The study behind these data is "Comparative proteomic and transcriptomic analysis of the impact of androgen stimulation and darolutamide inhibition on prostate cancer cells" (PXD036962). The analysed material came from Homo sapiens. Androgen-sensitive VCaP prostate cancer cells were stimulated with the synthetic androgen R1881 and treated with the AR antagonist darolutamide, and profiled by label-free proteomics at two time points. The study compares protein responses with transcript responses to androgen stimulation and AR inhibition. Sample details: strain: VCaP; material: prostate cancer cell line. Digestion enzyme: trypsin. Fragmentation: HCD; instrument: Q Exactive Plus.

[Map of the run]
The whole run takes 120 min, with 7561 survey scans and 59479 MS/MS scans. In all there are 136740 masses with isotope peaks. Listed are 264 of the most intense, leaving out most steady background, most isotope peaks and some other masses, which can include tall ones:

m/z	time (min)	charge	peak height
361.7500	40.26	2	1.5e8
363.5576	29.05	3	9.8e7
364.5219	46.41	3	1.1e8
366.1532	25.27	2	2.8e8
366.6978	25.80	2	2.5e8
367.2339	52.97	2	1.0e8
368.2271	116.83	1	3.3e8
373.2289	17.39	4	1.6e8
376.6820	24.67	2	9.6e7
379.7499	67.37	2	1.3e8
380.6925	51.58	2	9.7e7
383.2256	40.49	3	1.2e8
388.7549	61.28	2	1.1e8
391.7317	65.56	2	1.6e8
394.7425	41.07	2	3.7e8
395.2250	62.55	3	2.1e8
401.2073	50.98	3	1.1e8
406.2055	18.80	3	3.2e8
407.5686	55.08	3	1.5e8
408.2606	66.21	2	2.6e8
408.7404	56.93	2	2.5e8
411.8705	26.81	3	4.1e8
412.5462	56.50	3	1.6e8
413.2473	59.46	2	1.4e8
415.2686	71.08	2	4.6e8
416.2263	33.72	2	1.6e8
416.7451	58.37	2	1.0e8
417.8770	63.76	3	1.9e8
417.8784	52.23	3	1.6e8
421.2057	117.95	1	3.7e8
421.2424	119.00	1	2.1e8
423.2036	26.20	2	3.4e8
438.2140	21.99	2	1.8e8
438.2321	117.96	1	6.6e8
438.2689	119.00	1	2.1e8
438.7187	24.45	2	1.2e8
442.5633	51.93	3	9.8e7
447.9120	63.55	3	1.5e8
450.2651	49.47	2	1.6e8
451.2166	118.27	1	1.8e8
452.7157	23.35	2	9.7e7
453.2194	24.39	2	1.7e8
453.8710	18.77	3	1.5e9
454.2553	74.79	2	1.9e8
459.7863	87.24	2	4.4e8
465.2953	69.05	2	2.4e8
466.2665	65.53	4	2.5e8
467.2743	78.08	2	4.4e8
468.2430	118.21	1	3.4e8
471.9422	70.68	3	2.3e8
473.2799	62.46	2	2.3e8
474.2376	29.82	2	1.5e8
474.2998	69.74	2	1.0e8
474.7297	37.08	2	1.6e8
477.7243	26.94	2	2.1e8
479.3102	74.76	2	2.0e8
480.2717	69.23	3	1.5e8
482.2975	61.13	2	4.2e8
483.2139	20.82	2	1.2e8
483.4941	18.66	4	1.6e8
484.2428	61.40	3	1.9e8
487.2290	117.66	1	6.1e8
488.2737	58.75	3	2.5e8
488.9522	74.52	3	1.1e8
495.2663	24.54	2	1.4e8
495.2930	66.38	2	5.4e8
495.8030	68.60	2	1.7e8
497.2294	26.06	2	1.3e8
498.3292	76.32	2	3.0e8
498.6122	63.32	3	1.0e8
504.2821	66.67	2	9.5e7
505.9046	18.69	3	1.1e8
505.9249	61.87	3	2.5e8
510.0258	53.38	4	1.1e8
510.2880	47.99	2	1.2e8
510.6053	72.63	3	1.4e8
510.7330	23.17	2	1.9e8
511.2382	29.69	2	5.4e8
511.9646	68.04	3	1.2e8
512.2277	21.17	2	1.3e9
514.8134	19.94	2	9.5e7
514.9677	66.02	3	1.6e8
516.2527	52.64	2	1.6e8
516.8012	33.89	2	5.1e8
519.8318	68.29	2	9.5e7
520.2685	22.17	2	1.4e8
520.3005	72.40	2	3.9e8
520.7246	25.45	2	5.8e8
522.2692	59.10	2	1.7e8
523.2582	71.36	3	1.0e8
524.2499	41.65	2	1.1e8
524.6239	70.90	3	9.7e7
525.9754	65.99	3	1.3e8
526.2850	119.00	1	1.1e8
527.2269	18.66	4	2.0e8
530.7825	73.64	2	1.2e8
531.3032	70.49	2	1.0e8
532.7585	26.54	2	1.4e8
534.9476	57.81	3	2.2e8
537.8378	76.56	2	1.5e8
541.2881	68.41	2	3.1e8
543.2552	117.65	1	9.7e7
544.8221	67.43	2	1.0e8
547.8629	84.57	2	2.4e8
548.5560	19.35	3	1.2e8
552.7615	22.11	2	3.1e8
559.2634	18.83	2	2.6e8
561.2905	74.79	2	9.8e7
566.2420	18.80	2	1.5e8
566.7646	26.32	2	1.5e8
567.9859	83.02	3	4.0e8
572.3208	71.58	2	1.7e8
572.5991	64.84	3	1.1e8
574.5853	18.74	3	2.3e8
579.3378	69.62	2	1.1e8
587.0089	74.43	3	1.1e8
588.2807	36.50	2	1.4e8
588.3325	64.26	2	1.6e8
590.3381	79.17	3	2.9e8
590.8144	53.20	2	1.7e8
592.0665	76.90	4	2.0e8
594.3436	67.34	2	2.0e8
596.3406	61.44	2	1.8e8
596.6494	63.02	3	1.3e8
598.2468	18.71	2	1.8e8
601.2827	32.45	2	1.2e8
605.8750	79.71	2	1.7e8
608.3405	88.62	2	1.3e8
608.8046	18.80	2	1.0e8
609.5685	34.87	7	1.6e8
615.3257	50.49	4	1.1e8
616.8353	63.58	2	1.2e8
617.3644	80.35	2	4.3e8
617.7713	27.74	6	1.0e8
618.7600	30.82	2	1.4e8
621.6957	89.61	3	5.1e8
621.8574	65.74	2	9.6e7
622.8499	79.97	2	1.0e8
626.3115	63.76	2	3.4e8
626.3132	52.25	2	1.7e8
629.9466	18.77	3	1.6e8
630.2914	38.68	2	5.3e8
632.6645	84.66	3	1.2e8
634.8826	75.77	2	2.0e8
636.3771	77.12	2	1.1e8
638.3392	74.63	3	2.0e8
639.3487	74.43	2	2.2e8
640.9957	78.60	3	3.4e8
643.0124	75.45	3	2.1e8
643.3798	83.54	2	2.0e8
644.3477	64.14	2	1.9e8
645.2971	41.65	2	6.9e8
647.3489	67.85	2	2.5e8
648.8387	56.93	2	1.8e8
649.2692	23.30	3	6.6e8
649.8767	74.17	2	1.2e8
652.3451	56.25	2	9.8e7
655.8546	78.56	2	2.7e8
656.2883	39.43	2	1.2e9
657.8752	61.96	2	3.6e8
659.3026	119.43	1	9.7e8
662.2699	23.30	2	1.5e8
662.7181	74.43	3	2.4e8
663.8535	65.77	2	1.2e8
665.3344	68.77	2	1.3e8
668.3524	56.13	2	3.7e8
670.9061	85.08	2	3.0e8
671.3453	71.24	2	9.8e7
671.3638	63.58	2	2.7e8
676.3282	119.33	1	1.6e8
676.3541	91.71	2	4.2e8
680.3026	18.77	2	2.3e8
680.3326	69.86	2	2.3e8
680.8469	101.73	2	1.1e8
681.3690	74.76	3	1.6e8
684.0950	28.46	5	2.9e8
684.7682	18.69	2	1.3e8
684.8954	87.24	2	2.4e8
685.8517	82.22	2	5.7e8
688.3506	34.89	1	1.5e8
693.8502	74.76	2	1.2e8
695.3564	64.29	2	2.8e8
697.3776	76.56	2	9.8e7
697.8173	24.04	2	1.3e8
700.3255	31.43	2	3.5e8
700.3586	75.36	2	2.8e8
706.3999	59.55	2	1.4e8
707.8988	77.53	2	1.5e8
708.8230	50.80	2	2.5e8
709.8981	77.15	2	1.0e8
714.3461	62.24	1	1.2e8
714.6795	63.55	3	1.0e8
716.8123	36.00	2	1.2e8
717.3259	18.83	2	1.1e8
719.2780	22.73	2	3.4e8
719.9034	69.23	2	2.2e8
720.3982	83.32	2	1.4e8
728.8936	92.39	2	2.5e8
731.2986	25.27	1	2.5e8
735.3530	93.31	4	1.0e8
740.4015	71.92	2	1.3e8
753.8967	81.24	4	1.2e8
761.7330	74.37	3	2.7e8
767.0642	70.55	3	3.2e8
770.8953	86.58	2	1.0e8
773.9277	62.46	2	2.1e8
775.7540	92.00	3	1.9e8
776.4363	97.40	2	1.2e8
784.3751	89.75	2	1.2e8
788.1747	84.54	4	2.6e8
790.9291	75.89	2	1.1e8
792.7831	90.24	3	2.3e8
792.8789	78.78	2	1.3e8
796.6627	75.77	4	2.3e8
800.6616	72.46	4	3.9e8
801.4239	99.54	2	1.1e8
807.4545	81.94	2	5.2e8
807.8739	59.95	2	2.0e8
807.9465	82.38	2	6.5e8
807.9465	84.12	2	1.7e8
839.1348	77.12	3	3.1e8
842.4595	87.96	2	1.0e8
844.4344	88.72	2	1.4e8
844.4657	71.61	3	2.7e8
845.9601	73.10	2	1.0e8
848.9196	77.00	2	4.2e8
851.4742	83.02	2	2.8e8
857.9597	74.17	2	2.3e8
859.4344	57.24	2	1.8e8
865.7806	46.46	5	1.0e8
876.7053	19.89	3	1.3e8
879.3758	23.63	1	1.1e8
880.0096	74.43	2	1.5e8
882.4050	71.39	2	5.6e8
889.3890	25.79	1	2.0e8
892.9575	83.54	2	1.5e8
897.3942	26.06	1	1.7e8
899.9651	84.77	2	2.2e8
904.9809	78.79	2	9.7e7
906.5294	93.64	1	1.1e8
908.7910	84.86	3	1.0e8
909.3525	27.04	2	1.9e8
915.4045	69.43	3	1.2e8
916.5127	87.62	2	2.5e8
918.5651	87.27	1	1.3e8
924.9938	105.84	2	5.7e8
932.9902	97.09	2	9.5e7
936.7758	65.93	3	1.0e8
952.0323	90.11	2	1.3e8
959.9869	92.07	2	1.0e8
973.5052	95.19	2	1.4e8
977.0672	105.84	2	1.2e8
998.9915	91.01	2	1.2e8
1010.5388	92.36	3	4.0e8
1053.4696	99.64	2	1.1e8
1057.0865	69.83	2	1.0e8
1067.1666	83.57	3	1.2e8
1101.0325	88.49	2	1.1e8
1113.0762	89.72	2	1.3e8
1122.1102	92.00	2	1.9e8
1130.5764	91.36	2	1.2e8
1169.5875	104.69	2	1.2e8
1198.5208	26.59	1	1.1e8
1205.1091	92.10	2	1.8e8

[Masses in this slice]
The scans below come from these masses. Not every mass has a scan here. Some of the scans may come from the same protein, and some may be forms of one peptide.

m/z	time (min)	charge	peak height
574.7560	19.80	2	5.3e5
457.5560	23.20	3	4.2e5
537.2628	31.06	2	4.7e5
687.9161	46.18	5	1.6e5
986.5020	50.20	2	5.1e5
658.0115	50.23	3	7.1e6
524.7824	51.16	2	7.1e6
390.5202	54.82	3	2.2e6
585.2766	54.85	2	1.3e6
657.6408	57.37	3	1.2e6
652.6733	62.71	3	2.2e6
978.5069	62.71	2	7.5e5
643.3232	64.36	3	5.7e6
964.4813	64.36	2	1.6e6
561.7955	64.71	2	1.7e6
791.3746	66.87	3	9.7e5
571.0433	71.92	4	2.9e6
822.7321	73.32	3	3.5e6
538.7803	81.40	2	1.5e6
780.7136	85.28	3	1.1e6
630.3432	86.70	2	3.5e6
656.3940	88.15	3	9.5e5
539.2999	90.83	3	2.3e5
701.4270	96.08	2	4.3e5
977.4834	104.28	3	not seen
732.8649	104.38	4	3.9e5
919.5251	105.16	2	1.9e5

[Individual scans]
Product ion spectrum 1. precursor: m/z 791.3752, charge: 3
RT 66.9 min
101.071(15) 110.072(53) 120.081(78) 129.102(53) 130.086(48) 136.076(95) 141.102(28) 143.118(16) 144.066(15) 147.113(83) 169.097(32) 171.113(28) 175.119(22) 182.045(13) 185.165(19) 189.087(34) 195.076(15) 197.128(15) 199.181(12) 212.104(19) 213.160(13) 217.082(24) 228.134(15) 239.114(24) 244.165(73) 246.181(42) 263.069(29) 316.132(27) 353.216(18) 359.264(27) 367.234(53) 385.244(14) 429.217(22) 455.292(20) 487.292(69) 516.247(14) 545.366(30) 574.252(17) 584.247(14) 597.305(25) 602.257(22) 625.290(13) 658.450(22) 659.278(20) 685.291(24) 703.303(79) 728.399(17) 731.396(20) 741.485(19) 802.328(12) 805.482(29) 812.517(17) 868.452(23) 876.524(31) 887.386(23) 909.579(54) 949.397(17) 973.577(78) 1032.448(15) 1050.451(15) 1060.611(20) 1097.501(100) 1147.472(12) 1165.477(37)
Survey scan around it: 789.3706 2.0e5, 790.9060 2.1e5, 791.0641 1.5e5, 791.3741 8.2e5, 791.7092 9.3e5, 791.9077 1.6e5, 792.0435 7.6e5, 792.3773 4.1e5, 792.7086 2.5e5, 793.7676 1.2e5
Best match: DTFTHTPSYDM[Oxidation]SPAM[Oxidation]LSVLVK [firm, 99%]
Source protein: Rhophilin-2 (RHPN2, Q8IUC4)
Matched peaks: 110.072 = H immonium | 120.081 = F immonium | 129.102 = y1-H2O | 130.086 = y1-NH3 | 136.076 = Y immonium | 141.102 = internal PA-CO | 147.113 = y1 | 169.097 = internal PA | 185.165 = internal VL-CO | 189.087 = a2 | 213.160 = internal VL | 217.082 = b2 | 239.114 = internal TH | 246.181 = y2 | 263.069 = internal DM[Oxidation] | 316.132 = internal PAM[Oxidation] | 359.264 = y3 | 429.217 = internal PAM[Oxidation]L | 455.292 = y9-CH4SO++ | 487.292 = y9++ | 516.247 = internal PAM[Oxidation]LS | 545.366 = y5 | 584.247 = b5-H2O | 602.257 = b5 | 658.450 = y6 | 685.291 = b6-H2O | 703.303 = b6 | 741.485 = y7-CH4SO | 805.482 = y7 | 876.524 = y8 | 887.386 = b8 | 909.579 = y9-CH4SO | 973.577 = y9 | 1032.448 = b9-H2O | 1050.451 = b9 | 1060.611 = y10 | 1147.472 = b10-H2O | 1165.477 = b10

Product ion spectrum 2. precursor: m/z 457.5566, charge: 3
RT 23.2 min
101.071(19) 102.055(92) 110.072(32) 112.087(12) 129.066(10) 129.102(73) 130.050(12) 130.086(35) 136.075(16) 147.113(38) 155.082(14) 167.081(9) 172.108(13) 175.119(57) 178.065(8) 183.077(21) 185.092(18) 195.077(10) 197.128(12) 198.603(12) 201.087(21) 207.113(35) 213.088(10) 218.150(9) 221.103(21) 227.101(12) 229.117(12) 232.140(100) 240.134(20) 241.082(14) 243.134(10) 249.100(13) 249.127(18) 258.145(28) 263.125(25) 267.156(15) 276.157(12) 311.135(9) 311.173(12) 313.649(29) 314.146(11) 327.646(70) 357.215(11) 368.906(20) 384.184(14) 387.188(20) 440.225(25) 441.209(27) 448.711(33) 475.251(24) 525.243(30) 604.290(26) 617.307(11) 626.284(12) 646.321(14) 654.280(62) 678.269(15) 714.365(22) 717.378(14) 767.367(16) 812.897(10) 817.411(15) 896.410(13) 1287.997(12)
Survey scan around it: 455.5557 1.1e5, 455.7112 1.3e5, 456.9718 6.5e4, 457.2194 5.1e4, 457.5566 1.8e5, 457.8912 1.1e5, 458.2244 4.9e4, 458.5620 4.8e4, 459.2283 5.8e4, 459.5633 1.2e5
Best match: QRE[Dehydrated]EEIEAQEK [tentative, 55%]; QREE[Dehydrated]EIEAQEK [speculative, 25%]
Source protein: DnaJ homolog subfamily C member 8 (DNAJC8, O75937), if the peptide is right
Matched peaks (first sequence): 101.071 = a1 | 102.055 = E immonium | 112.087 = R-NH3 immonium | 129.102 = y1-H2O | 130.086 = y1-NH3 | 147.113 = y1 | 198.603 = b3++ | 258.145 = y2-H2O | 263.125 = b4++ | 267.156 = b2-H2O | 276.157 = y2 | 327.646 = b5++ | 384.184 = b6++ | 387.188 = y3-NH3 | 448.711 = b7++ | 475.251 = y4 | 525.243 = b4 | 604.290 = y5 | 654.280 = b5 | 717.378 = y6 | 767.367 = b6 | 896.410 = b7

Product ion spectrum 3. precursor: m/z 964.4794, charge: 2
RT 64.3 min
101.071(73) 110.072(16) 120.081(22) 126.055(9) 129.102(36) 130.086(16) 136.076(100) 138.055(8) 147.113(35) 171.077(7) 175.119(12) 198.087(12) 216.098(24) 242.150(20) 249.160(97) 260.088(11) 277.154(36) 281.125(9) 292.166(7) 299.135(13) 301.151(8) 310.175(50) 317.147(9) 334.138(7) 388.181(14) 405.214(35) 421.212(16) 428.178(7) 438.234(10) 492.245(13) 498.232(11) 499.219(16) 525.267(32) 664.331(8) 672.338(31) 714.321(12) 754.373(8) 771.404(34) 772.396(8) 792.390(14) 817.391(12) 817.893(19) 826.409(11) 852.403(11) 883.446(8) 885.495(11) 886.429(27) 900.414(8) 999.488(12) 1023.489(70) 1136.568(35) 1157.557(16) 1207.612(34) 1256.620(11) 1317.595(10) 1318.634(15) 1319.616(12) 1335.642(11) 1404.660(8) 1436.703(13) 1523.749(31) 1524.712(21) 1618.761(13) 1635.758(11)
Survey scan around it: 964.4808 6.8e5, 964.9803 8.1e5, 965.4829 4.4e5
Best match: YLQSTQAIHDVFSQYK [firm, 99%]
Source protein: Actin-histidine N-methyltransferase (SETD3, Q86TU7)
Matched peaks: 101.071 = Q immonium | 110.072 = H immonium | 120.081 = F immonium | 129.102 = y1-H2O | 130.086 = y1-NH3 | 136.076 = Y immonium | 147.113 = y1 | 198.087 = internal QS-H2O | 216.098 = internal QS | 242.150 = internal LQ | 249.160 = a2 | 277.154 = b2 | 292.166 = y2-H2O | 299.135 = internal QST-H2O | 301.151 = internal TQA | 310.175 = y2 | 317.147 = internal QST | 388.181 = b3-NH3 | 405.214 = b3 | 421.212 = y3-NH3 | 438.234 = y3 | 492.245 = b4 | 525.267 = y4 | 672.338 = y5 | 754.373 = y6-NH3 | 771.404 = y6 | 792.390 = b7 | 817.893 = y14-NH3++ | 826.409 = y14++ | 886.429 = y7 | 1023.489 = y8 | 1136.568 = y9 | 1157.557 = b10 | 1207.612 = y10 | 1256.620 = b11 | 1318.634 = y11-NH3 | 1436.703 = y12 | 1523.749 = y13

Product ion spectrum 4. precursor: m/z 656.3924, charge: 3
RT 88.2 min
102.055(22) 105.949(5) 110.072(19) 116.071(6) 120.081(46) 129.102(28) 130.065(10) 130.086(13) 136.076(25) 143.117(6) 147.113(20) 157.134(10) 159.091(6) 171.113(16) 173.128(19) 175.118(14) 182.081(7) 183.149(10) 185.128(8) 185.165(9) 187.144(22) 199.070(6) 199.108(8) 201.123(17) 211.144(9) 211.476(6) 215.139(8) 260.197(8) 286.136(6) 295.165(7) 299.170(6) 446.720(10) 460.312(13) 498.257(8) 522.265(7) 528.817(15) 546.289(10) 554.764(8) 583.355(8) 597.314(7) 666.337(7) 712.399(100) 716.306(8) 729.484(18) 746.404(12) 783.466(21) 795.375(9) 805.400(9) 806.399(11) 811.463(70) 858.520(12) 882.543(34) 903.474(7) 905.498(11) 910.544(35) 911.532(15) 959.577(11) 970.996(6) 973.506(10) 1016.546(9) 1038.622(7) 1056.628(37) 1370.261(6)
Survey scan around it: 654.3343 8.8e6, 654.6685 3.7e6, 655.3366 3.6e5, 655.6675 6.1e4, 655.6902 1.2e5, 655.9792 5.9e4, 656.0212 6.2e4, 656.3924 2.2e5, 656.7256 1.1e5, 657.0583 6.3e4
Best match: RIEIAEVVPTEGLVSILK at M+1 [firm, 99%]
Source protein: Consortin (CNST, Q6PJW8)
Matched peaks: 102.055 = E immonium | 129.102 = y1-H2O | 130.086 = y1-NH3 | 143.117 = internal GL-CO | 147.113 = y1 | 157.134 = internal IA-CO | 171.113 = internal GL | 173.128 = internal SI-CO | 185.128 = internal IA | 187.144 = y3++ | 199.108 = internal PT | 201.123 = internal SI | 260.197 = y2 | 460.312 = y4 | 498.257 = internal PTEGL | 528.817 = y10++ | 583.355 = b5 | 712.399 = b6 | 729.484 = y7 | 783.466 = a7 | 811.463 = b7 | 858.520 = y8 | 882.543 = a8 | 910.544 = b8 | 959.577 = y9 | 1038.622 = y10-H2O | 1056.628 = y10

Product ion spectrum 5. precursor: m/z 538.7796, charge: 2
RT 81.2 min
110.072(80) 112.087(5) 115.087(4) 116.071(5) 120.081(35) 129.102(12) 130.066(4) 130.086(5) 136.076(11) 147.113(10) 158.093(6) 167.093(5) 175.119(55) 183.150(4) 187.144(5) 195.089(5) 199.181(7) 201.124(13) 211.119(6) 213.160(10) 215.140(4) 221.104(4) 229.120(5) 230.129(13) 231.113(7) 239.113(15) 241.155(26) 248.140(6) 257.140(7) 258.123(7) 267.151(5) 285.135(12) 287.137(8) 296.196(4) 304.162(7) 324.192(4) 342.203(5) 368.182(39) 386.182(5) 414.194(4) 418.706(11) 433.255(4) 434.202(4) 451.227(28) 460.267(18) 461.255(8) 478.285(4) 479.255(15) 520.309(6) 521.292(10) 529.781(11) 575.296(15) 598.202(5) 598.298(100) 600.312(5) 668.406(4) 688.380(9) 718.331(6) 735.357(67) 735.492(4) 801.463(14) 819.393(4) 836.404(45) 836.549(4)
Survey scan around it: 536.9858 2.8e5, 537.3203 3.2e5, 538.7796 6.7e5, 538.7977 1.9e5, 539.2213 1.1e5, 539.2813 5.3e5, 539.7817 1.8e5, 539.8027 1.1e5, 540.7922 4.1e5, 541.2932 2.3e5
Best match: [Formyl]-VLTHFFER [good, 90%]
Source protein: Xaa-Arg dipeptidase (PM20D2, Q8IYS1)
Matched peaks: 110.072 = H immonium | 112.087 = R-NH3 immonium | 120.081 = F immonium | 158.093 = y1-NH3 | 175.119 = y1 | 187.144 = internal LT-CO | 211.119 = internal TH-CO | 213.160 = a2 | 215.140 = internal LT | 221.104 = internal TH-H2O | 239.113 = internal TH | 241.155 = b2 | 257.140 = internal HF-CO | 285.135 = internal HF | 287.137 = y2-NH3 | 304.162 = y2 | 324.192 = b3-H2O | 342.203 = b3 | 368.182 = y5++ | 386.182 = internal THF | 418.706 = y6++ | 434.202 = y3-NH3 | 451.227 = y3 | 461.255 = b4-H2O | 598.298 = y4 | 718.331 = y5-NH3 | 735.357 = y5 | 836.404 = y6

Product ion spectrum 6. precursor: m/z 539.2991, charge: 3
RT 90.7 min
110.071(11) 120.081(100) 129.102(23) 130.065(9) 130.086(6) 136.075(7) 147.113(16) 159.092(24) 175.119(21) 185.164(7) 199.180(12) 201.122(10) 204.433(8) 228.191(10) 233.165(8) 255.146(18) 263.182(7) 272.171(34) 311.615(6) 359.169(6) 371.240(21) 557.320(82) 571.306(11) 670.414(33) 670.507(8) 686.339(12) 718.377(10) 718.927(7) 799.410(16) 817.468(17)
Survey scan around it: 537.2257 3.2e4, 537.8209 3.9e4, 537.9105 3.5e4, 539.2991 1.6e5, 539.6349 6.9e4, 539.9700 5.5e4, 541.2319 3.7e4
Best match: DIKAEELFLWVPR [firm, 99%]
Source protein: Actin-histidine N-methyltransferase (SETD3, Q86TU7)
Matched peaks: 120.081 = F immonium | 159.092 = W immonium | 175.119 = y1 | 201.122 = a2 | 255.146 = y2-NH3 | 272.171 = y2 | 371.240 = y3 | 557.320 = y4 | 670.414 = y5 | 686.339 = b6 | 799.410 = b7 | 817.468 = y6

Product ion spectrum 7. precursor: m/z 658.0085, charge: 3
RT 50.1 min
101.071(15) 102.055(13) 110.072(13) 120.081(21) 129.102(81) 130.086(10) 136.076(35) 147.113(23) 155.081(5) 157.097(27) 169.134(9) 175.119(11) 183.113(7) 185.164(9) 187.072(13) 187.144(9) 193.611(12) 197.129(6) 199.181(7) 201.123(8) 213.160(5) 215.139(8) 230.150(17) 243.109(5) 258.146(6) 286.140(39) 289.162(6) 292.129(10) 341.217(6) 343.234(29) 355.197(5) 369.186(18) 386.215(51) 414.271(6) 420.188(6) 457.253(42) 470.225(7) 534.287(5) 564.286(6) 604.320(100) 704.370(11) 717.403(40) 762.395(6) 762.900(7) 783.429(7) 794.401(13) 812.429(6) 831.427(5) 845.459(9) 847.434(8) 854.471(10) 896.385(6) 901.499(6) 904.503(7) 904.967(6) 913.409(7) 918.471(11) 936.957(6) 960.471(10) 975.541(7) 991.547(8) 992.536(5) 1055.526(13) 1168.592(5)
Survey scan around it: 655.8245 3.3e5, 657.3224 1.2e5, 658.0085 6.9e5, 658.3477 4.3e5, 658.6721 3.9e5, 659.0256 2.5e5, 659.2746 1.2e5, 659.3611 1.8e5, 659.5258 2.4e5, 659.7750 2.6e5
Best match: not identified

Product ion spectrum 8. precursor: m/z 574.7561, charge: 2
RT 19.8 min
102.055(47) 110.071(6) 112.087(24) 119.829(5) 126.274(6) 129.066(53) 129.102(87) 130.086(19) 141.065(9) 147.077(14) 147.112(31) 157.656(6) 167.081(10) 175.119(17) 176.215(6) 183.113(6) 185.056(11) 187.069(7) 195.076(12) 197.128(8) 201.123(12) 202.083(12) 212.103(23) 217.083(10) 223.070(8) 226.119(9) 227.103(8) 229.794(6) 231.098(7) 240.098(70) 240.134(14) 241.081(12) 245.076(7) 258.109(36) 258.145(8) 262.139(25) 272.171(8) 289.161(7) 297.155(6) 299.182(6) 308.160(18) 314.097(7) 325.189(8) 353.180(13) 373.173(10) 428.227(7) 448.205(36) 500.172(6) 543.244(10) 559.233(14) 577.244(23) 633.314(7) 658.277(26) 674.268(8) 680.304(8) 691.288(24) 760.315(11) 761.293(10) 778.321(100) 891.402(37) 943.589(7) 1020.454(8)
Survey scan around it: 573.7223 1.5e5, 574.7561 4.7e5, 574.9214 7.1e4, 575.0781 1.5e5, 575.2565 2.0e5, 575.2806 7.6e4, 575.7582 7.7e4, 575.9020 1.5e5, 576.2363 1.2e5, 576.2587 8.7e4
Best match: EQISNEGEDK [firm, 99%]
Source protein: Transmembrane channel-like protein 6 (TMC6, Q7Z403)
Matched peaks: 102.055 = a1 | 129.102 = y1-H2O | 130.086 = y1-NH3 | 147.112 = y1 | 183.113 = internal IS-H2O | 187.069 = internal EG | 201.123 = internal IS | 202.083 = internal SN | 217.083 = internal ED-CO | 240.098 = b2-H2O | 241.081 = b2-NH3 | 245.076 = internal ED | 258.109 = b2 | 262.139 = y2 | 353.180 = b3-H2O | 373.173 = y3-H2O | 448.205 = y4 | 559.233 = y5-H2O | 577.244 = y5 | 674.268 = y6-NH3 | 691.288 = y6 | 760.315 = y7-H2O | 761.293 = y7-NH3 | 778.321 = y7 | 891.402 = y8

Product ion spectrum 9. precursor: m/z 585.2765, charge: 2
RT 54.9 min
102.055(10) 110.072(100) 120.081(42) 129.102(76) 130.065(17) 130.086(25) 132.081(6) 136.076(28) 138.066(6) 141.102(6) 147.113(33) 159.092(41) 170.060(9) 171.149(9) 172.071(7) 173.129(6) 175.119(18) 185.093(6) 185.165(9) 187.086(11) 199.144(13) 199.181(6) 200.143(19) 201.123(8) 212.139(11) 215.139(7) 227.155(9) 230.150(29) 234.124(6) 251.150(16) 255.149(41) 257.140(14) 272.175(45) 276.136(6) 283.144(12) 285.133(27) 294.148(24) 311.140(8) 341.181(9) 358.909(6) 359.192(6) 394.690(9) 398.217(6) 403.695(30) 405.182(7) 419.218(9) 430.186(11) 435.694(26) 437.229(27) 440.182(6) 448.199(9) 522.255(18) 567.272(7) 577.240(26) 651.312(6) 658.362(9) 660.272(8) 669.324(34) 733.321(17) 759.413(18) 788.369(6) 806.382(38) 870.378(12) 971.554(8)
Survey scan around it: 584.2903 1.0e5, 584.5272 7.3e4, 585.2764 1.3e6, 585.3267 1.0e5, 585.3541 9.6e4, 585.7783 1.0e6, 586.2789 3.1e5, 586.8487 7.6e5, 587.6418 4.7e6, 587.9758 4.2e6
Best match: WLHFYEM[Oxidation]K [firm, 99%]
Source protein: Ester hydrolase C11orf54 (C11orf54, Q9H0W9)
Matched peaks: 102.055 = E immonium | 110.072 = H immonium | 120.081 = F immonium | 129.102 = y1-H2O | 130.086 = y1-NH3 | 136.076 = Y immonium | 147.113 = y1 | 159.092 = W immonium | 230.150 = y2-CH4SO | 272.175 = a2 | 276.136 = y2-H2O | 294.148 = y2 | 359.192 = y3-CH4SO | 398.217 = internal LHF | 403.695 = y6-CH4SO++ | 405.182 = y3-H2O | 419.218 = b3-H2O | 435.694 = y6++ | 437.229 = b3 | 440.182 = internal FYE | 448.199 = internal HFY | 522.255 = y4-CH4SO | 577.240 = internal HFYE | 669.324 = y5-CH4SO | 733.321 = y5 | 806.382 = y6-CH4SO | 870.378 = y6

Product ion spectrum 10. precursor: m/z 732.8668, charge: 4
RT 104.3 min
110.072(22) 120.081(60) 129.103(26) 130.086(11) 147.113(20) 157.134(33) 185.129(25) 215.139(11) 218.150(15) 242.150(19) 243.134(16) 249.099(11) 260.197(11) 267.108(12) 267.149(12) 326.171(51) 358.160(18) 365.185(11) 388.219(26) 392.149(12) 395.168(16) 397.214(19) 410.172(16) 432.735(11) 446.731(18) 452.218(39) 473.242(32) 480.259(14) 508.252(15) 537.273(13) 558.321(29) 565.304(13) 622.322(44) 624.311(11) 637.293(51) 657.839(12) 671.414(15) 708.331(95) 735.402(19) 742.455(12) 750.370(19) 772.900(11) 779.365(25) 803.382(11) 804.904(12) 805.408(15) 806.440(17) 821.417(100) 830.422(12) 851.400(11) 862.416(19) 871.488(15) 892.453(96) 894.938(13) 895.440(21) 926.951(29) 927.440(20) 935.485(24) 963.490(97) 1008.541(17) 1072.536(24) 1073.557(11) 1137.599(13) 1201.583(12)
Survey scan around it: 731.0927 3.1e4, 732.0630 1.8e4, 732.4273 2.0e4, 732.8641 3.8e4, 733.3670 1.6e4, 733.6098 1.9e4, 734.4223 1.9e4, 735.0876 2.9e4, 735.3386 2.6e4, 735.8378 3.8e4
Best match: AADHLEALAAIEDFFLEHEALGISM[Oxidation]AK [firm, 99%]
Source protein: Translation initiation factor eIF2B subunit epsilon (EIF2B5, Q13144)
Matched peaks: 110.072 = H immonium | 120.081 = F immonium | 129.103 = y1-H2O | 130.086 = y1-NH3 | 147.113 = y1 | 157.134 = internal AL-CO | 185.129 = internal AL | 215.139 = internal LE-CO | 218.150 = y2 | 242.150 = internal ALG | 243.134 = internal LE | 249.099 = internal EH-H2O | 267.108 = internal EH | 358.160 = internal IED | 365.185 = y3 | 388.219 = y4-CH4SO | 395.168 = b4 | 410.172 = internal DFF | 446.731 = b9++ | 452.218 = y4 | 473.242 = b10-H2O++ | 480.259 = a5 | 508.252 = b5 | 537.273 = internal FFLE | 558.321 = y6-CH4SO | 565.304 = y5 | 622.322 = y6 | 637.293 = b6 | 657.839 = y12++ | 708.331 = b7 | 735.402 = y7 | 804.904 = y14++ | 805.408 = y14++ isotope | 806.440 = y8 | 821.417 = b8 | 830.422 = y15-CH4SO++ | 862.416 = y15++ | 871.488 = y9-CH4SO | 892.453 = b9 | 894.938 = y16-CH4SO++ | 895.440 = y16-CH4SO++ isotope | 926.951 = y16++ | 935.485 = y9 | 963.490 = b10 | 1008.541 = y10-CH4SO | 1072.536 = y10 | 1201.583 = y11

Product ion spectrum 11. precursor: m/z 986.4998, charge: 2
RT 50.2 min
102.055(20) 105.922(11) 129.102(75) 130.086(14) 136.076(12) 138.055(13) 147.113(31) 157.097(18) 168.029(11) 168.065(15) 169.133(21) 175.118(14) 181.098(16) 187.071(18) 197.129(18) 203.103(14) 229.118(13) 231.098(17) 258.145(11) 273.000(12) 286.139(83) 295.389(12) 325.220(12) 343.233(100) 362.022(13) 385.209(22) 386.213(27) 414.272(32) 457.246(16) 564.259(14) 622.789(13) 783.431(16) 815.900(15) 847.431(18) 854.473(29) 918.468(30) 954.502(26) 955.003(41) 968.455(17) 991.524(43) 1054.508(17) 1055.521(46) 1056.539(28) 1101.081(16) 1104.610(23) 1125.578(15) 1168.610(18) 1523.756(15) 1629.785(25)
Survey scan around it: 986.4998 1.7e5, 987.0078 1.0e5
Best match: VGEVYQQLHAAM[Oxidation]SQAPVK [firm, 99%]
Source protein: Rhophilin-2 (RHPN2, Q8IUC4)
Matched peaks: 102.055 = E immonium | 129.102 = a2 | 130.086 = y1-NH3 | 136.076 = Y immonium | 147.113 = y1 | 157.097 = b2 | 169.133 = internal PV-CO | 187.071 = internal GE | 197.129 = internal PV | 229.118 = internal EV | 258.145 = a3 | 286.139 = b3 | 325.220 = y3-H2O | 343.233 = y3 | 385.209 = b4 | 414.272 = y4 | 783.431 = y8-CH4SO | 847.431 = y8 | 854.473 = y9-CH4SO | 918.468 = y9 | 954.502 = precursor-CH4SO++ | 955.003 = precursor-CH4SO++ isotope | 991.524 = y10-CH4SO | 1055.521 = y10 | 1104.610 = y11-CH4SO | 1125.578 = b10 | 1168.610 = y11 | 1629.785 = b15

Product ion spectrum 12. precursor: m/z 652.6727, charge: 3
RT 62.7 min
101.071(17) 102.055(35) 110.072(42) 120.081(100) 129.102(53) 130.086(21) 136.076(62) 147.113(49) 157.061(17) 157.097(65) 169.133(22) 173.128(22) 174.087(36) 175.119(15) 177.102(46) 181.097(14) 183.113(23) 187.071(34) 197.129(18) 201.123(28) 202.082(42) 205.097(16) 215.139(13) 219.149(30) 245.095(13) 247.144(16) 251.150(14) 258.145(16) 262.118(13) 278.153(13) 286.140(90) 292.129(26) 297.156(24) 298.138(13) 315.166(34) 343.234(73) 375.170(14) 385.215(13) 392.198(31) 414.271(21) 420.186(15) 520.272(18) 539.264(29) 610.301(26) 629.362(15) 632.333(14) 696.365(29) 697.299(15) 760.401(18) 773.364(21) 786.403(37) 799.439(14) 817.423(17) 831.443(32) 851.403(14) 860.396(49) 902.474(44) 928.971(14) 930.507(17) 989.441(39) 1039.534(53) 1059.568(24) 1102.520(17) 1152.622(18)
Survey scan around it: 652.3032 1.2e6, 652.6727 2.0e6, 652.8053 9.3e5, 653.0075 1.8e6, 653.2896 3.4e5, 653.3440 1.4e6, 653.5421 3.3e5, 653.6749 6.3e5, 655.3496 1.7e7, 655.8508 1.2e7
Compared with scan 11, this peptide measures about 15.99 Da lighter. The peaks in common include scan 11's b2, b3, y1, y3 and y4. Moved by the same mass: scan 11's y8 to 831.443, y9 to 902.474, y10 to 1039.534, y11 to 1152.622.
Best match: VGEVYQQLHAAMSQAPVK [firm, 99%]
Source protein: Rhophilin-2 (RHPN2, Q8IUC4)
Matched peaks: 101.071 = Q immonium | 102.055 = E immonium | 110.072 = H immonium | 129.102 = a2 | 130.086 = y1-NH3 | 136.076 = Y immonium | 147.113 = y1 | 157.097 = b2 | 169.133 = internal PV-CO | 187.071 = internal GE | 197.129 = internal PV | 251.150 = internal LH | 258.145 = a3 | 286.140 = b3 | 292.129 = internal YQ | 297.156 = internal QAP | 343.234 = y3 | 414.271 = y4 | 420.186 = internal YQQ | 520.272 = y10++ | 629.362 = y6 | 632.333 = y12-NH3++ | 696.365 = y13-NH3++ | 760.401 = y7 | 786.403 = y14++ | 831.443 = y8 | 902.474 = y9 | 928.971 = y17++ | 1039.534 = y10 | 1152.622 = y11

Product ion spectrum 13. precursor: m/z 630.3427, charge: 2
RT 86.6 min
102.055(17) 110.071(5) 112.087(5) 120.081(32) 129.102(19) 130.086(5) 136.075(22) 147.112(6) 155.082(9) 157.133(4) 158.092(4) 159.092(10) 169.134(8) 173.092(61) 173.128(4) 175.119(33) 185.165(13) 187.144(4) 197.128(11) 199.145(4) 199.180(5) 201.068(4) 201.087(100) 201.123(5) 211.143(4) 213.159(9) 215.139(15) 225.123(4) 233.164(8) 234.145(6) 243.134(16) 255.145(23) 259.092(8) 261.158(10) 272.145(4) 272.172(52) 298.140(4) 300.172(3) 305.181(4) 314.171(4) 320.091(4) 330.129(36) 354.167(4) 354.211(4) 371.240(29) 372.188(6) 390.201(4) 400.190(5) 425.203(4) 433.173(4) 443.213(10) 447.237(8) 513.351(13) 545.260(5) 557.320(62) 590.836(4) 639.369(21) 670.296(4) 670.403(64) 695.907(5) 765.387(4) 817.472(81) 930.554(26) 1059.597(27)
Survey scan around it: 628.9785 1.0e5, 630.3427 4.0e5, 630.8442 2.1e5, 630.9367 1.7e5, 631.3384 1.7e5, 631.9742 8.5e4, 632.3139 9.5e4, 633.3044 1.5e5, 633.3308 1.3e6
Relative to scan 6, the neutral mass is about 356.20 Da lighter. Shared peaks include that scan's y1, y2, y3, y4, y5 and y6. Shifted by that mass: that scan's b6 to 330.129 (b3 here), b7 to 443.213 (b4 here).
Best match: AEELFLWVPR [firm, 99%]
Source protein: Actin-histidine N-methyltransferase (SETD3, Q86TU7)
Matched peaks: 102.055 = E immonium | 112.087 = R-NH3 immonium | 120.081 = F immonium | 158.092 = y1-NH3 | 159.092 = W immonium | 169.134 = internal VP-CO | 173.092 = a2 | 175.119 = y1 | 197.128 = internal VP | 201.087 = b2 | 215.139 = internal EL-CO | 225.123 = internal EL-H2O | 233.164 = internal LF-CO | 243.134 = internal EL | 255.145 = y2-NH3 | 259.092 = internal EE | 261.158 = internal LF | 272.172 = y2 | 300.172 = internal LW | 330.129 = b3 | 354.211 = y3-NH3 | 371.240 = y3 | 372.188 = internal ELF-H2O | 390.201 = internal ELF | 425.203 = b4-H2O | 443.213 = b4 | 447.237 = internal FLW | 557.320 = y4 | 670.403 = y5 | 817.472 = y6 | 930.554 = y7 | 1059.597 = y8

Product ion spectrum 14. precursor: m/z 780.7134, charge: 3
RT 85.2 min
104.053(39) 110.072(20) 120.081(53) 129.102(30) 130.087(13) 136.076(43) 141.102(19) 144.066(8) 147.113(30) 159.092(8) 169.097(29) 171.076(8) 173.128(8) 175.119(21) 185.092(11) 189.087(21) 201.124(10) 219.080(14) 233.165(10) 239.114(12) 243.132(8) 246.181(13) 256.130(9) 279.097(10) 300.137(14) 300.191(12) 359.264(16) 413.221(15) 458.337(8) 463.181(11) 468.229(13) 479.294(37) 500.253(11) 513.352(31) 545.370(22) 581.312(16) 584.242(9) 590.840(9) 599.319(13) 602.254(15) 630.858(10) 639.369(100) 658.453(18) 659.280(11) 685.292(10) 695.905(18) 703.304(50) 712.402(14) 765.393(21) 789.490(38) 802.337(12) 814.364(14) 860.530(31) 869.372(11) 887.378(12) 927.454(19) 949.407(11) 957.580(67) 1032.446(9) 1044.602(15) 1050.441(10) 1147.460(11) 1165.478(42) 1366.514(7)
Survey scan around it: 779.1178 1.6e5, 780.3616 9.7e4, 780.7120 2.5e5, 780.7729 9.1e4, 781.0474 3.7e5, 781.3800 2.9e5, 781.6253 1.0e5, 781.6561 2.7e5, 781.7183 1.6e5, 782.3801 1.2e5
Compared with scan 1, this peptide measures about 31.99 Da lighter. Recurring here: that scan's b8, b9, b10, y1, y2, y3, y5 and y6.
Best match: DTFTHTPSYDMSPAMLSVLVK [firm, 99%]
Source protein: Rhophilin-2 (RHPN2, Q8IUC4)
Matched peaks: 104.053 = M immonium | 110.072 = H immonium | 120.081 = F immonium | 129.102 = y1-H2O | 130.087 = y1-NH3 | 136.076 = Y immonium | 141.102 = internal PA-CO | 147.113 = y1 | 169.097 = internal PA | 173.128 = internal LS-CO | 185.092 = internal PS | 189.087 = a2 | 201.124 = internal LS | 219.080 = internal MS | 239.114 = internal TH | 246.181 = y2 | 256.130 = internal SPA | 279.097 = internal YD | 300.137 = internal PAM | 300.191 = internal LSV | 359.264 = y3 | 413.221 = internal PAML | 458.337 = y4 | 463.181 = internal PSYD | 479.294 = y9++ | 500.253 = internal PAMLS | 545.370 = y5 | 584.242 = b5-H2O | 599.319 = internal PAMLSV | 602.254 = b5 | 658.453 = y6 | 685.292 = b6-H2O | 703.304 = b6 | 789.490 = y7 | 860.530 = y8 | 869.372 = b8-H2O | 887.378 = b8 | 957.580 = y9 | 1032.446 = b9-H2O | 1044.602 = y10 | 1050.441 = b9 | 1147.460 = b10-H2O | 1165.478 = b10

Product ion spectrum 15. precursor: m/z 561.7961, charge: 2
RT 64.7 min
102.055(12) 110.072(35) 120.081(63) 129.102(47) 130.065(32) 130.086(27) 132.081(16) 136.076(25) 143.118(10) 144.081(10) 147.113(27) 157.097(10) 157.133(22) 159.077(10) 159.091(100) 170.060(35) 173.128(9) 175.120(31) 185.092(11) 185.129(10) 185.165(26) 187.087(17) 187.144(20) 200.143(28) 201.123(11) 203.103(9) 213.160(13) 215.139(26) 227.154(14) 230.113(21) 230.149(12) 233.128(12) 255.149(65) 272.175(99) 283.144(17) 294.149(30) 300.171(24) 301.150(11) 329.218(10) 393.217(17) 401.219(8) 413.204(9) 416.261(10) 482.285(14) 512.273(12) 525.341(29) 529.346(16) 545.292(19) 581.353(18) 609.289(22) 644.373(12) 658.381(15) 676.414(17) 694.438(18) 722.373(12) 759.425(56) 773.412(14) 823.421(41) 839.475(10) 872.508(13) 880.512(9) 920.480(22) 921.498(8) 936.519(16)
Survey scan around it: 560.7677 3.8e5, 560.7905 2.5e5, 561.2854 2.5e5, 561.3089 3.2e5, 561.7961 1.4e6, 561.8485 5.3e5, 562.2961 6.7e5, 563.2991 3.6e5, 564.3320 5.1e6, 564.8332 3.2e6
Best match: WLTLSEVM[Oxidation]K [firm, 99%]
Source protein: Rhophilin-2 (RHPN2, Q8IUC4)
Matched peaks: 102.055 = E immonium | 129.102 = y1-H2O | 130.086 = y1-NH3 | 147.113 = y1 | 159.091 = W immonium | 230.149 = y2-CH4SO | 272.175 = a2 | 294.149 = y2 | 300.171 = b2 | 329.218 = y3-CH4SO | 393.217 = y3 | 401.219 = b3 | 545.292 = y5-CH4SO | 609.289 = y5 | 658.381 = y6-CH4SO | 722.373 = y6 | 759.425 = y7-CH4SO | 823.421 = y7 | 872.508 = y8-CH4SO
Probably co-isolated: ELWLVIHGR, 2+, precursor 561.83. Ions: 175.120 = y1 | 482.285 = y4 | 581.353 = y5 | 694.438 = y6 | 880.512 = y7

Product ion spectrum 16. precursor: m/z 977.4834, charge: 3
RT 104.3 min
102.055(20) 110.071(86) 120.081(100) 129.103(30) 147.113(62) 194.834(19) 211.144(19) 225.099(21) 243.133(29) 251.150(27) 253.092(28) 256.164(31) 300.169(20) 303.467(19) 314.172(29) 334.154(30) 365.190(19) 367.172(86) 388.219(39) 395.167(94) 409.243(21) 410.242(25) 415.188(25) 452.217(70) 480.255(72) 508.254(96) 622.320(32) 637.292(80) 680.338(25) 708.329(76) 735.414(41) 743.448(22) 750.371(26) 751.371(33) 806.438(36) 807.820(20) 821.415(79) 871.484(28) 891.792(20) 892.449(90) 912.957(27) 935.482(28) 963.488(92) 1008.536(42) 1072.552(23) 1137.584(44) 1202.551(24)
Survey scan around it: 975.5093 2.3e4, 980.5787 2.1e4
Best match: AADHLEALAAIEDFFLEHEALGISM[Oxidation]AK at M+2 [firm, 99%]
Source protein: Translation initiation factor eIF2B subunit epsilon (EIF2B5, Q13144)
Matched peaks: 102.055 = E immonium | 110.071 = H immonium | 120.081 = F immonium | 129.103 = y1-H2O | 147.113 = y1 | 225.099 = internal DH-CO | 243.133 = internal LE | 251.150 = internal HL | 253.092 = internal DH | 256.164 = internal ALA | 314.172 = internal LEA | 365.190 = y3 | 367.172 = a4 | 388.219 = y4-CH4SO | 395.167 = b4 | 452.217 = y4 | 480.255 = a5 | 508.254 = b5 | 622.320 = y6 | 637.292 = b6 | 680.338 = a7 | 708.329 = b7 | 735.414 = y7 | 806.438 = y8 | 821.415 = b8 | 871.484 = y9-CH4SO | 892.449 = b9 | 935.482 = y9 | 963.488 = b10 | 1072.552 = y10 | 1137.584 = y21-H2O++

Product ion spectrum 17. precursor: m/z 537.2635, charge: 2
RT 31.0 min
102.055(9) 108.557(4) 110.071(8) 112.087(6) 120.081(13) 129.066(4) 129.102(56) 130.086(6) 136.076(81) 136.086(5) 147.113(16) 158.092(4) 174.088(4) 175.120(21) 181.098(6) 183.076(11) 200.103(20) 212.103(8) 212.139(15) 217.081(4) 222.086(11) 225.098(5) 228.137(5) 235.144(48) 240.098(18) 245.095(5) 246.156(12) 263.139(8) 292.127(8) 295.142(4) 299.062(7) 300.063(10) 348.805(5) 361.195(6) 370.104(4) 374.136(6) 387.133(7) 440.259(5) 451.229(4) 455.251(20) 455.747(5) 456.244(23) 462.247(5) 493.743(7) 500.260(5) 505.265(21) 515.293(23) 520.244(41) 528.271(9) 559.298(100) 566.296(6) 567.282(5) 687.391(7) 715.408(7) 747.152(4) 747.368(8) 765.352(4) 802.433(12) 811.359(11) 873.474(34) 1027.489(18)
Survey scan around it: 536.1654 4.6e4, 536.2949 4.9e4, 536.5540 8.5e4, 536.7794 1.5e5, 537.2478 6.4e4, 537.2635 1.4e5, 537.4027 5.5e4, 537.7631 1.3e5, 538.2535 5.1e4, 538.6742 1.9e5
Best match: [Gln->pyro-Glu]-QQM[Oxidation]KPTWR [firm, 99%]
Source protein: Xaa-Arg dipeptidase (PM20D2, Q8IYS1)
Matched peaks: 112.087 = R-NH3 immonium | 158.092 = y1-NH3 | 175.120 = y1 | 212.103 = a2 | 222.086 = b2-H2O | 240.098 = b2 | 361.195 = y2 | 370.104 = b3-NH3 | 387.133 = b3 | 451.229 = b4-CH4SO | 462.247 = y3 | 505.265 = precursor-CH4SO++ | 559.298 = y4 | 687.391 = y5

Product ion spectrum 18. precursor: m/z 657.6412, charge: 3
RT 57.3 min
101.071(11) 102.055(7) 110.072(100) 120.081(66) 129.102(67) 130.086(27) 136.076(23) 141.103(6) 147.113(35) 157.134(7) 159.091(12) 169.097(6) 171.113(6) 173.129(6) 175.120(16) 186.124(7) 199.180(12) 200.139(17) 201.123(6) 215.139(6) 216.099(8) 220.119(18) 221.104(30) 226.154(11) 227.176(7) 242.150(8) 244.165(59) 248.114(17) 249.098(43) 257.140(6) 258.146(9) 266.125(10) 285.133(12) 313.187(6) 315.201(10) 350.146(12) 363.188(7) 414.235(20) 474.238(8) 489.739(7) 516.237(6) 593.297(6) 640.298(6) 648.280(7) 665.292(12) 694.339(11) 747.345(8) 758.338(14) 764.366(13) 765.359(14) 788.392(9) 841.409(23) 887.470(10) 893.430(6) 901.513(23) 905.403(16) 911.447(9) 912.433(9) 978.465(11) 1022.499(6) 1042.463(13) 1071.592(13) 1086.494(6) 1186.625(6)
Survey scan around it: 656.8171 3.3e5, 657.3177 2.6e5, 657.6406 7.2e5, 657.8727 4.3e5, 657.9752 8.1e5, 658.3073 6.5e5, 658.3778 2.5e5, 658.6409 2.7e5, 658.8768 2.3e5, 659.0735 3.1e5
Best match: QHTTTNVFHFTFM[Oxidation]SEK [good, 90%]
Source protein: Acyl-coenzyme A thioesterase 9, mitochondrial (ACOT9, Q9Y305)
Matched peaks: 101.071 = a1 | 102.055 = E immonium | 110.072 = H immonium | 120.081 = F immonium | 129.102 = y1-H2O | 130.086 = y1-NH3 | 147.113 = y1 | 216.099 = internal TN | 248.114 = b2-H2O | 249.098 = b2-NH3 | 258.146 = y2-H2O | 266.125 = b2 | 285.133 = b5++ | 350.146 = b3-NH3 | 363.188 = y3 | 593.297 = y5-CH4SO | 665.292 = b6-H2O | 694.339 = y6-CH4SO | 758.338 = y6 | 764.366 = b7-H2O | 765.359 = b7-NH3 | 841.409 = y7-CH4SO | 905.403 = y7 | 911.447 = b8-H2O | 978.465 = y8-CH4SO | 1042.463 = y8

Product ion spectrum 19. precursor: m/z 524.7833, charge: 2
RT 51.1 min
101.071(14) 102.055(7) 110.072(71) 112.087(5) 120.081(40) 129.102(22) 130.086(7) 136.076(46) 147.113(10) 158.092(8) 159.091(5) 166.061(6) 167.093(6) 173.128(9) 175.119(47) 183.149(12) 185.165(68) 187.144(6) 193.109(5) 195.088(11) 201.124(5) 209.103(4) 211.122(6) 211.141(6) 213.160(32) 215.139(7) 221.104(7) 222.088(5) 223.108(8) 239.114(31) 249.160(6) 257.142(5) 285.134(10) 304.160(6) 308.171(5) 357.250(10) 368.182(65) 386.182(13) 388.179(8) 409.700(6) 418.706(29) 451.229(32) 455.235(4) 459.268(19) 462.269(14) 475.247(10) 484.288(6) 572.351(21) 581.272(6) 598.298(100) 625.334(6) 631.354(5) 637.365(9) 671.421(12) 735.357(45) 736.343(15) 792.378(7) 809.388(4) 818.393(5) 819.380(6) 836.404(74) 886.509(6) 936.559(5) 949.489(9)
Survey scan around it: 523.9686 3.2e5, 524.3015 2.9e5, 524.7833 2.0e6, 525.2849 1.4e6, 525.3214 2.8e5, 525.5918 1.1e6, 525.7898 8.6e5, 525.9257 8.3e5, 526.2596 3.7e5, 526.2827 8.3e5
Compared with scan 5, the neutral mass is about 27.99 Da lighter. Shared peaks include scan 5's y1, y2, y3, y4, y5, y5++, y6 and y6++. Moved by the same mass: that scan's b2 to 213.160.
Best match: VLTHFFER [firm, 99%]
Source protein: Xaa-Arg dipeptidase (PM20D2, Q8IYS1)
Matched peaks: 102.055 = E immonium | 110.072 = H immonium | 112.087 = R-NH3 immonium | 120.081 = F immonium | 158.092 = y1-NH3 | 175.119 = y1 | 185.165 = a2 | 187.144 = internal LT-CO | 213.160 = b2 | 215.139 = internal LT | 221.104 = internal TH-H2O | 239.114 = internal TH | 257.142 = internal HF-CO | 285.134 = internal HF | 304.160 = y2 | 368.182 = y5++ | 386.182 = internal THF | 409.700 = y6-H2O++ | 418.706 = y6++ | 451.229 = y3 | 475.247 = y7++ | 581.272 = y4-NH3 | 598.298 = y4 | 735.357 = y5 | 818.393 = y6-H2O | 819.380 = y6-NH3 | 836.404 = y6 | 949.489 = y7

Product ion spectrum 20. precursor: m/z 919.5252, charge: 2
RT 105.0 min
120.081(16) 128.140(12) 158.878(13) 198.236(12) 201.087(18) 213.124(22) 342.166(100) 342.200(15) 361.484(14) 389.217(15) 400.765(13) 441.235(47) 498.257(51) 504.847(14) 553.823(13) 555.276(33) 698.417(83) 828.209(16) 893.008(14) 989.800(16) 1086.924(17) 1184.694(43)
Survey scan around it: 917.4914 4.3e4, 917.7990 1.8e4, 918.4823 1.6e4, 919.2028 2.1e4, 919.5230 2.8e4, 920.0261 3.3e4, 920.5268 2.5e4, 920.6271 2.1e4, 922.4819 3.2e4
Best match: [Formyl]-IAEVGGVPYLLPLVNQK [good, 90%]
Source protein: Ester hydrolase C11orf54 (C11orf54, Q9H0W9)
Matched peaks: 201.087 = internal AE | 213.124 = b2 | 342.166 = b3 | 389.217 = y3 | 441.235 = b4 | 498.257 = b5 | 555.276 = b6 | 698.417 = y6 | 1184.694 = y10

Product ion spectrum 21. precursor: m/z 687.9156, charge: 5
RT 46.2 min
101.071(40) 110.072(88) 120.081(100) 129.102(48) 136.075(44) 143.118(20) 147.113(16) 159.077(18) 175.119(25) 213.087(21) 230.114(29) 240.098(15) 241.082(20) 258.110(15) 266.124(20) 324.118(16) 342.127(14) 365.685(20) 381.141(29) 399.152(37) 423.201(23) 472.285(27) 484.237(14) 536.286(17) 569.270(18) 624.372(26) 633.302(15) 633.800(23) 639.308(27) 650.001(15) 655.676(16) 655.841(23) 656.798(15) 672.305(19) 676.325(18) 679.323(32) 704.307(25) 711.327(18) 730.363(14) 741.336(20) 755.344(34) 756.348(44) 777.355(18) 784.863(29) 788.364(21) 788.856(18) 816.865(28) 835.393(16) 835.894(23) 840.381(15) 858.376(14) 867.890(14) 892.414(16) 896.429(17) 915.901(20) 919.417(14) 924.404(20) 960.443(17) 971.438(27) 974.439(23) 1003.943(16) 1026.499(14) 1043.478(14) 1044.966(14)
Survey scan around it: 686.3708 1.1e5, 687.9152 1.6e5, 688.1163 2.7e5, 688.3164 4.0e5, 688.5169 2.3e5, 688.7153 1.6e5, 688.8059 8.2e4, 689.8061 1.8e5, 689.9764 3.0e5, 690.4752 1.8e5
Best match: QETGIAGHPTYQFSANTGPAHYM[Oxidation]TEGHLTM[Oxidation]R [good, 90%]
Source protein: Dual specificity tyrosine-phosphorylation-regulated kinase 1A (DYRK1A, Q13627)
Matched peaks: 101.071 = a1 | 110.072 = H immonium | 120.081 = F immonium | 136.075 = Y immonium | 159.077 = internal TG | 175.119 = y1 | 230.114 = a2 | 240.098 = b2-H2O | 241.082 = b2-NH3 | 258.110 = b2 | 266.124 = internal AGH | 342.127 = b3-NH3 | 365.685 = y6++ | 399.152 = b4-NH3 | 423.201 = y3 | 472.285 = y4-CH4SO | 536.286 = y4 | 569.270 = b11-H2O++ | 633.302 = b12-H2O++ | 633.800 = b12-NH3++ | 639.308 = b7-H2O | 704.307 = y11++ | 730.363 = y6 | 777.355 = b8-NH3 | 784.863 = y14-CH4SO++ | 788.364 = y13++ | 816.865 = y14++ | 858.376 = y15-H2O++ | 892.414 = y16-CH4SO++ | 915.901 = y16-NH3++ | 924.404 = y16++ | 960.443 = y8

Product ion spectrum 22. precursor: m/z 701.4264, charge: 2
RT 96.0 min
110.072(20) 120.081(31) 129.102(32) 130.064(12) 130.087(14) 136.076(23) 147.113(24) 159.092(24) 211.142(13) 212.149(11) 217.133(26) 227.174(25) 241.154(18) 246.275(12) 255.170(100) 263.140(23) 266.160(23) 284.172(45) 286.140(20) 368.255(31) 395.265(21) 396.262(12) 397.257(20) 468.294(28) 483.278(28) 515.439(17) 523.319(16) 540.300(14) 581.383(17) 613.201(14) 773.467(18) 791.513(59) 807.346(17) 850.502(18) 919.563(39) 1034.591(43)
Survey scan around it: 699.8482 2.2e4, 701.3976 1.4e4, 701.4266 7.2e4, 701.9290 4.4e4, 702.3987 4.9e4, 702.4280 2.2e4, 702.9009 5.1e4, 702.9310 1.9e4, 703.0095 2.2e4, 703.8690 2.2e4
Best match: [Formyl]-LLLDGAPLIAIHK [good, 90%]
Source protein: Haloacid dehalogenase-like hydrolase domain-containing protein 2 (HDHD2, Q9H0R4)
Matched peaks: 110.072 = H immonium | 129.102 = y1-H2O | 130.087 = y1-NH3 | 147.113 = y1 | 211.142 = internal PL | 227.174 = a2 | 255.170 = b2 | 266.160 = y2-H2O | 284.172 = y2 | 286.140 = internal LDG | 368.255 = b3 | 395.265 = internal APLI | 396.262 = y7++ | 397.257 = y3 | 468.294 = y4 | 483.278 = b4 | 540.300 = b5 | 581.383 = y5 | 791.513 = y7 | 919.563 = y9 | 1034.591 = y10

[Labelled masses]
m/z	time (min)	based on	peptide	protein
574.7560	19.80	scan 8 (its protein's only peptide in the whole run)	EQISNEGEDK	TMC6 (rests on one peptide)
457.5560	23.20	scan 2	QRE[Dehydrated]EEIEAQEK (uncertain)	DNAJC8, if the peptide is right
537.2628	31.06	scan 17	[Gln->pyro-Glu]-QQM[Oxidation]KPTWR	PM20D2
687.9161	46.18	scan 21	QETGIAGHPTYQFSANTGPAHYM[Oxidation]TEGHLTM[Oxidation]R	DYRK1A
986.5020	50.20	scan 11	VGEVYQQLHAAM[Oxidation]SQAPVK	RHPN2
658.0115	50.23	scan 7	unassigned	-
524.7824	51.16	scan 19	VLTHFFER	PM20D2
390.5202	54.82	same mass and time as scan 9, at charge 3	WLHFYEM[Oxidation]K	C11orf54
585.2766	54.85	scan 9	WLHFYEM[Oxidation]K	C11orf54
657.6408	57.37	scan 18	QHTTTNVFHFTFM[Oxidation]SEK	ACOT9
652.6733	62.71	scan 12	VGEVYQQLHAAMSQAPVK	RHPN2
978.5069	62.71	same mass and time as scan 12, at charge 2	VGEVYQQLHAAMSQAPVK	RHPN2
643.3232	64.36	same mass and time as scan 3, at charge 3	YLQSTQAIHDVFSQYK	SETD3
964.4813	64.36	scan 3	YLQSTQAIHDVFSQYK	SETD3
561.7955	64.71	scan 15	WLTLSEVM[Oxidation]K	RHPN2
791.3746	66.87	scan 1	DTFTHTPSYDM[Oxidation]SPAM[Oxidation]LSVLVK	RHPN2
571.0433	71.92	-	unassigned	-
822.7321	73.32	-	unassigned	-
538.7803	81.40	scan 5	[Formyl]-VLTHFFER	PM20D2
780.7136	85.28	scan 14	DTFTHTPSYDMSPAMLSVLVK	RHPN2
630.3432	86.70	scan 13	AEELFLWVPR	SETD3
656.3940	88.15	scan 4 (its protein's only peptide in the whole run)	RIEIAEVVPTEGLVSILK at M+1	CNST (rests on one peptide)
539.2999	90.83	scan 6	DIKAEELFLWVPR	SETD3
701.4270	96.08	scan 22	[Formyl]-LLLDGAPLIAIHK	HDHD2
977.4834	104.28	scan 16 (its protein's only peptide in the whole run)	AADHLEALAAIEDFFLEHEALGISM[Oxidation]AK at M+2	EIF2B5 (rests on one peptide)
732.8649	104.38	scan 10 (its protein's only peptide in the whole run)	AADHLEALAAIEDFFLEHEALGISM[Oxidation]AK	EIF2B5 (rests on one peptide)
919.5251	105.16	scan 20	[Formyl]-IAEVGGVPYLLPLVNQK	C11orf54

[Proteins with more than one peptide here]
- Scans 1, 11, 12, 14 and 15: 3 peptides of Rhophilin-2 (RHPN2, Q8IUC4). These scans cover residues 261-281, 317-334 and 568-576 of its 686 residues.
- Scans 3, 6 and 13: 3 peptides of Actin-histidine N-methyltransferase (SETD3, Q86TU7). These scans cover residues 113-125 and 196-211 of its 594 residues.
- Scans 5, 17 and 19: 2 peptides of Xaa-Arg dipeptidase (PM20D2, Q8IYS1). These scans cover residues 61-68 and 243-250 of its 436 residues.
- Scans 9 and 20: 2 peptides of Ester hydrolase C11orf54 (C11orf54, Q9H0W9). These scans cover residues 59-75 and 237-244 of its 315 residues.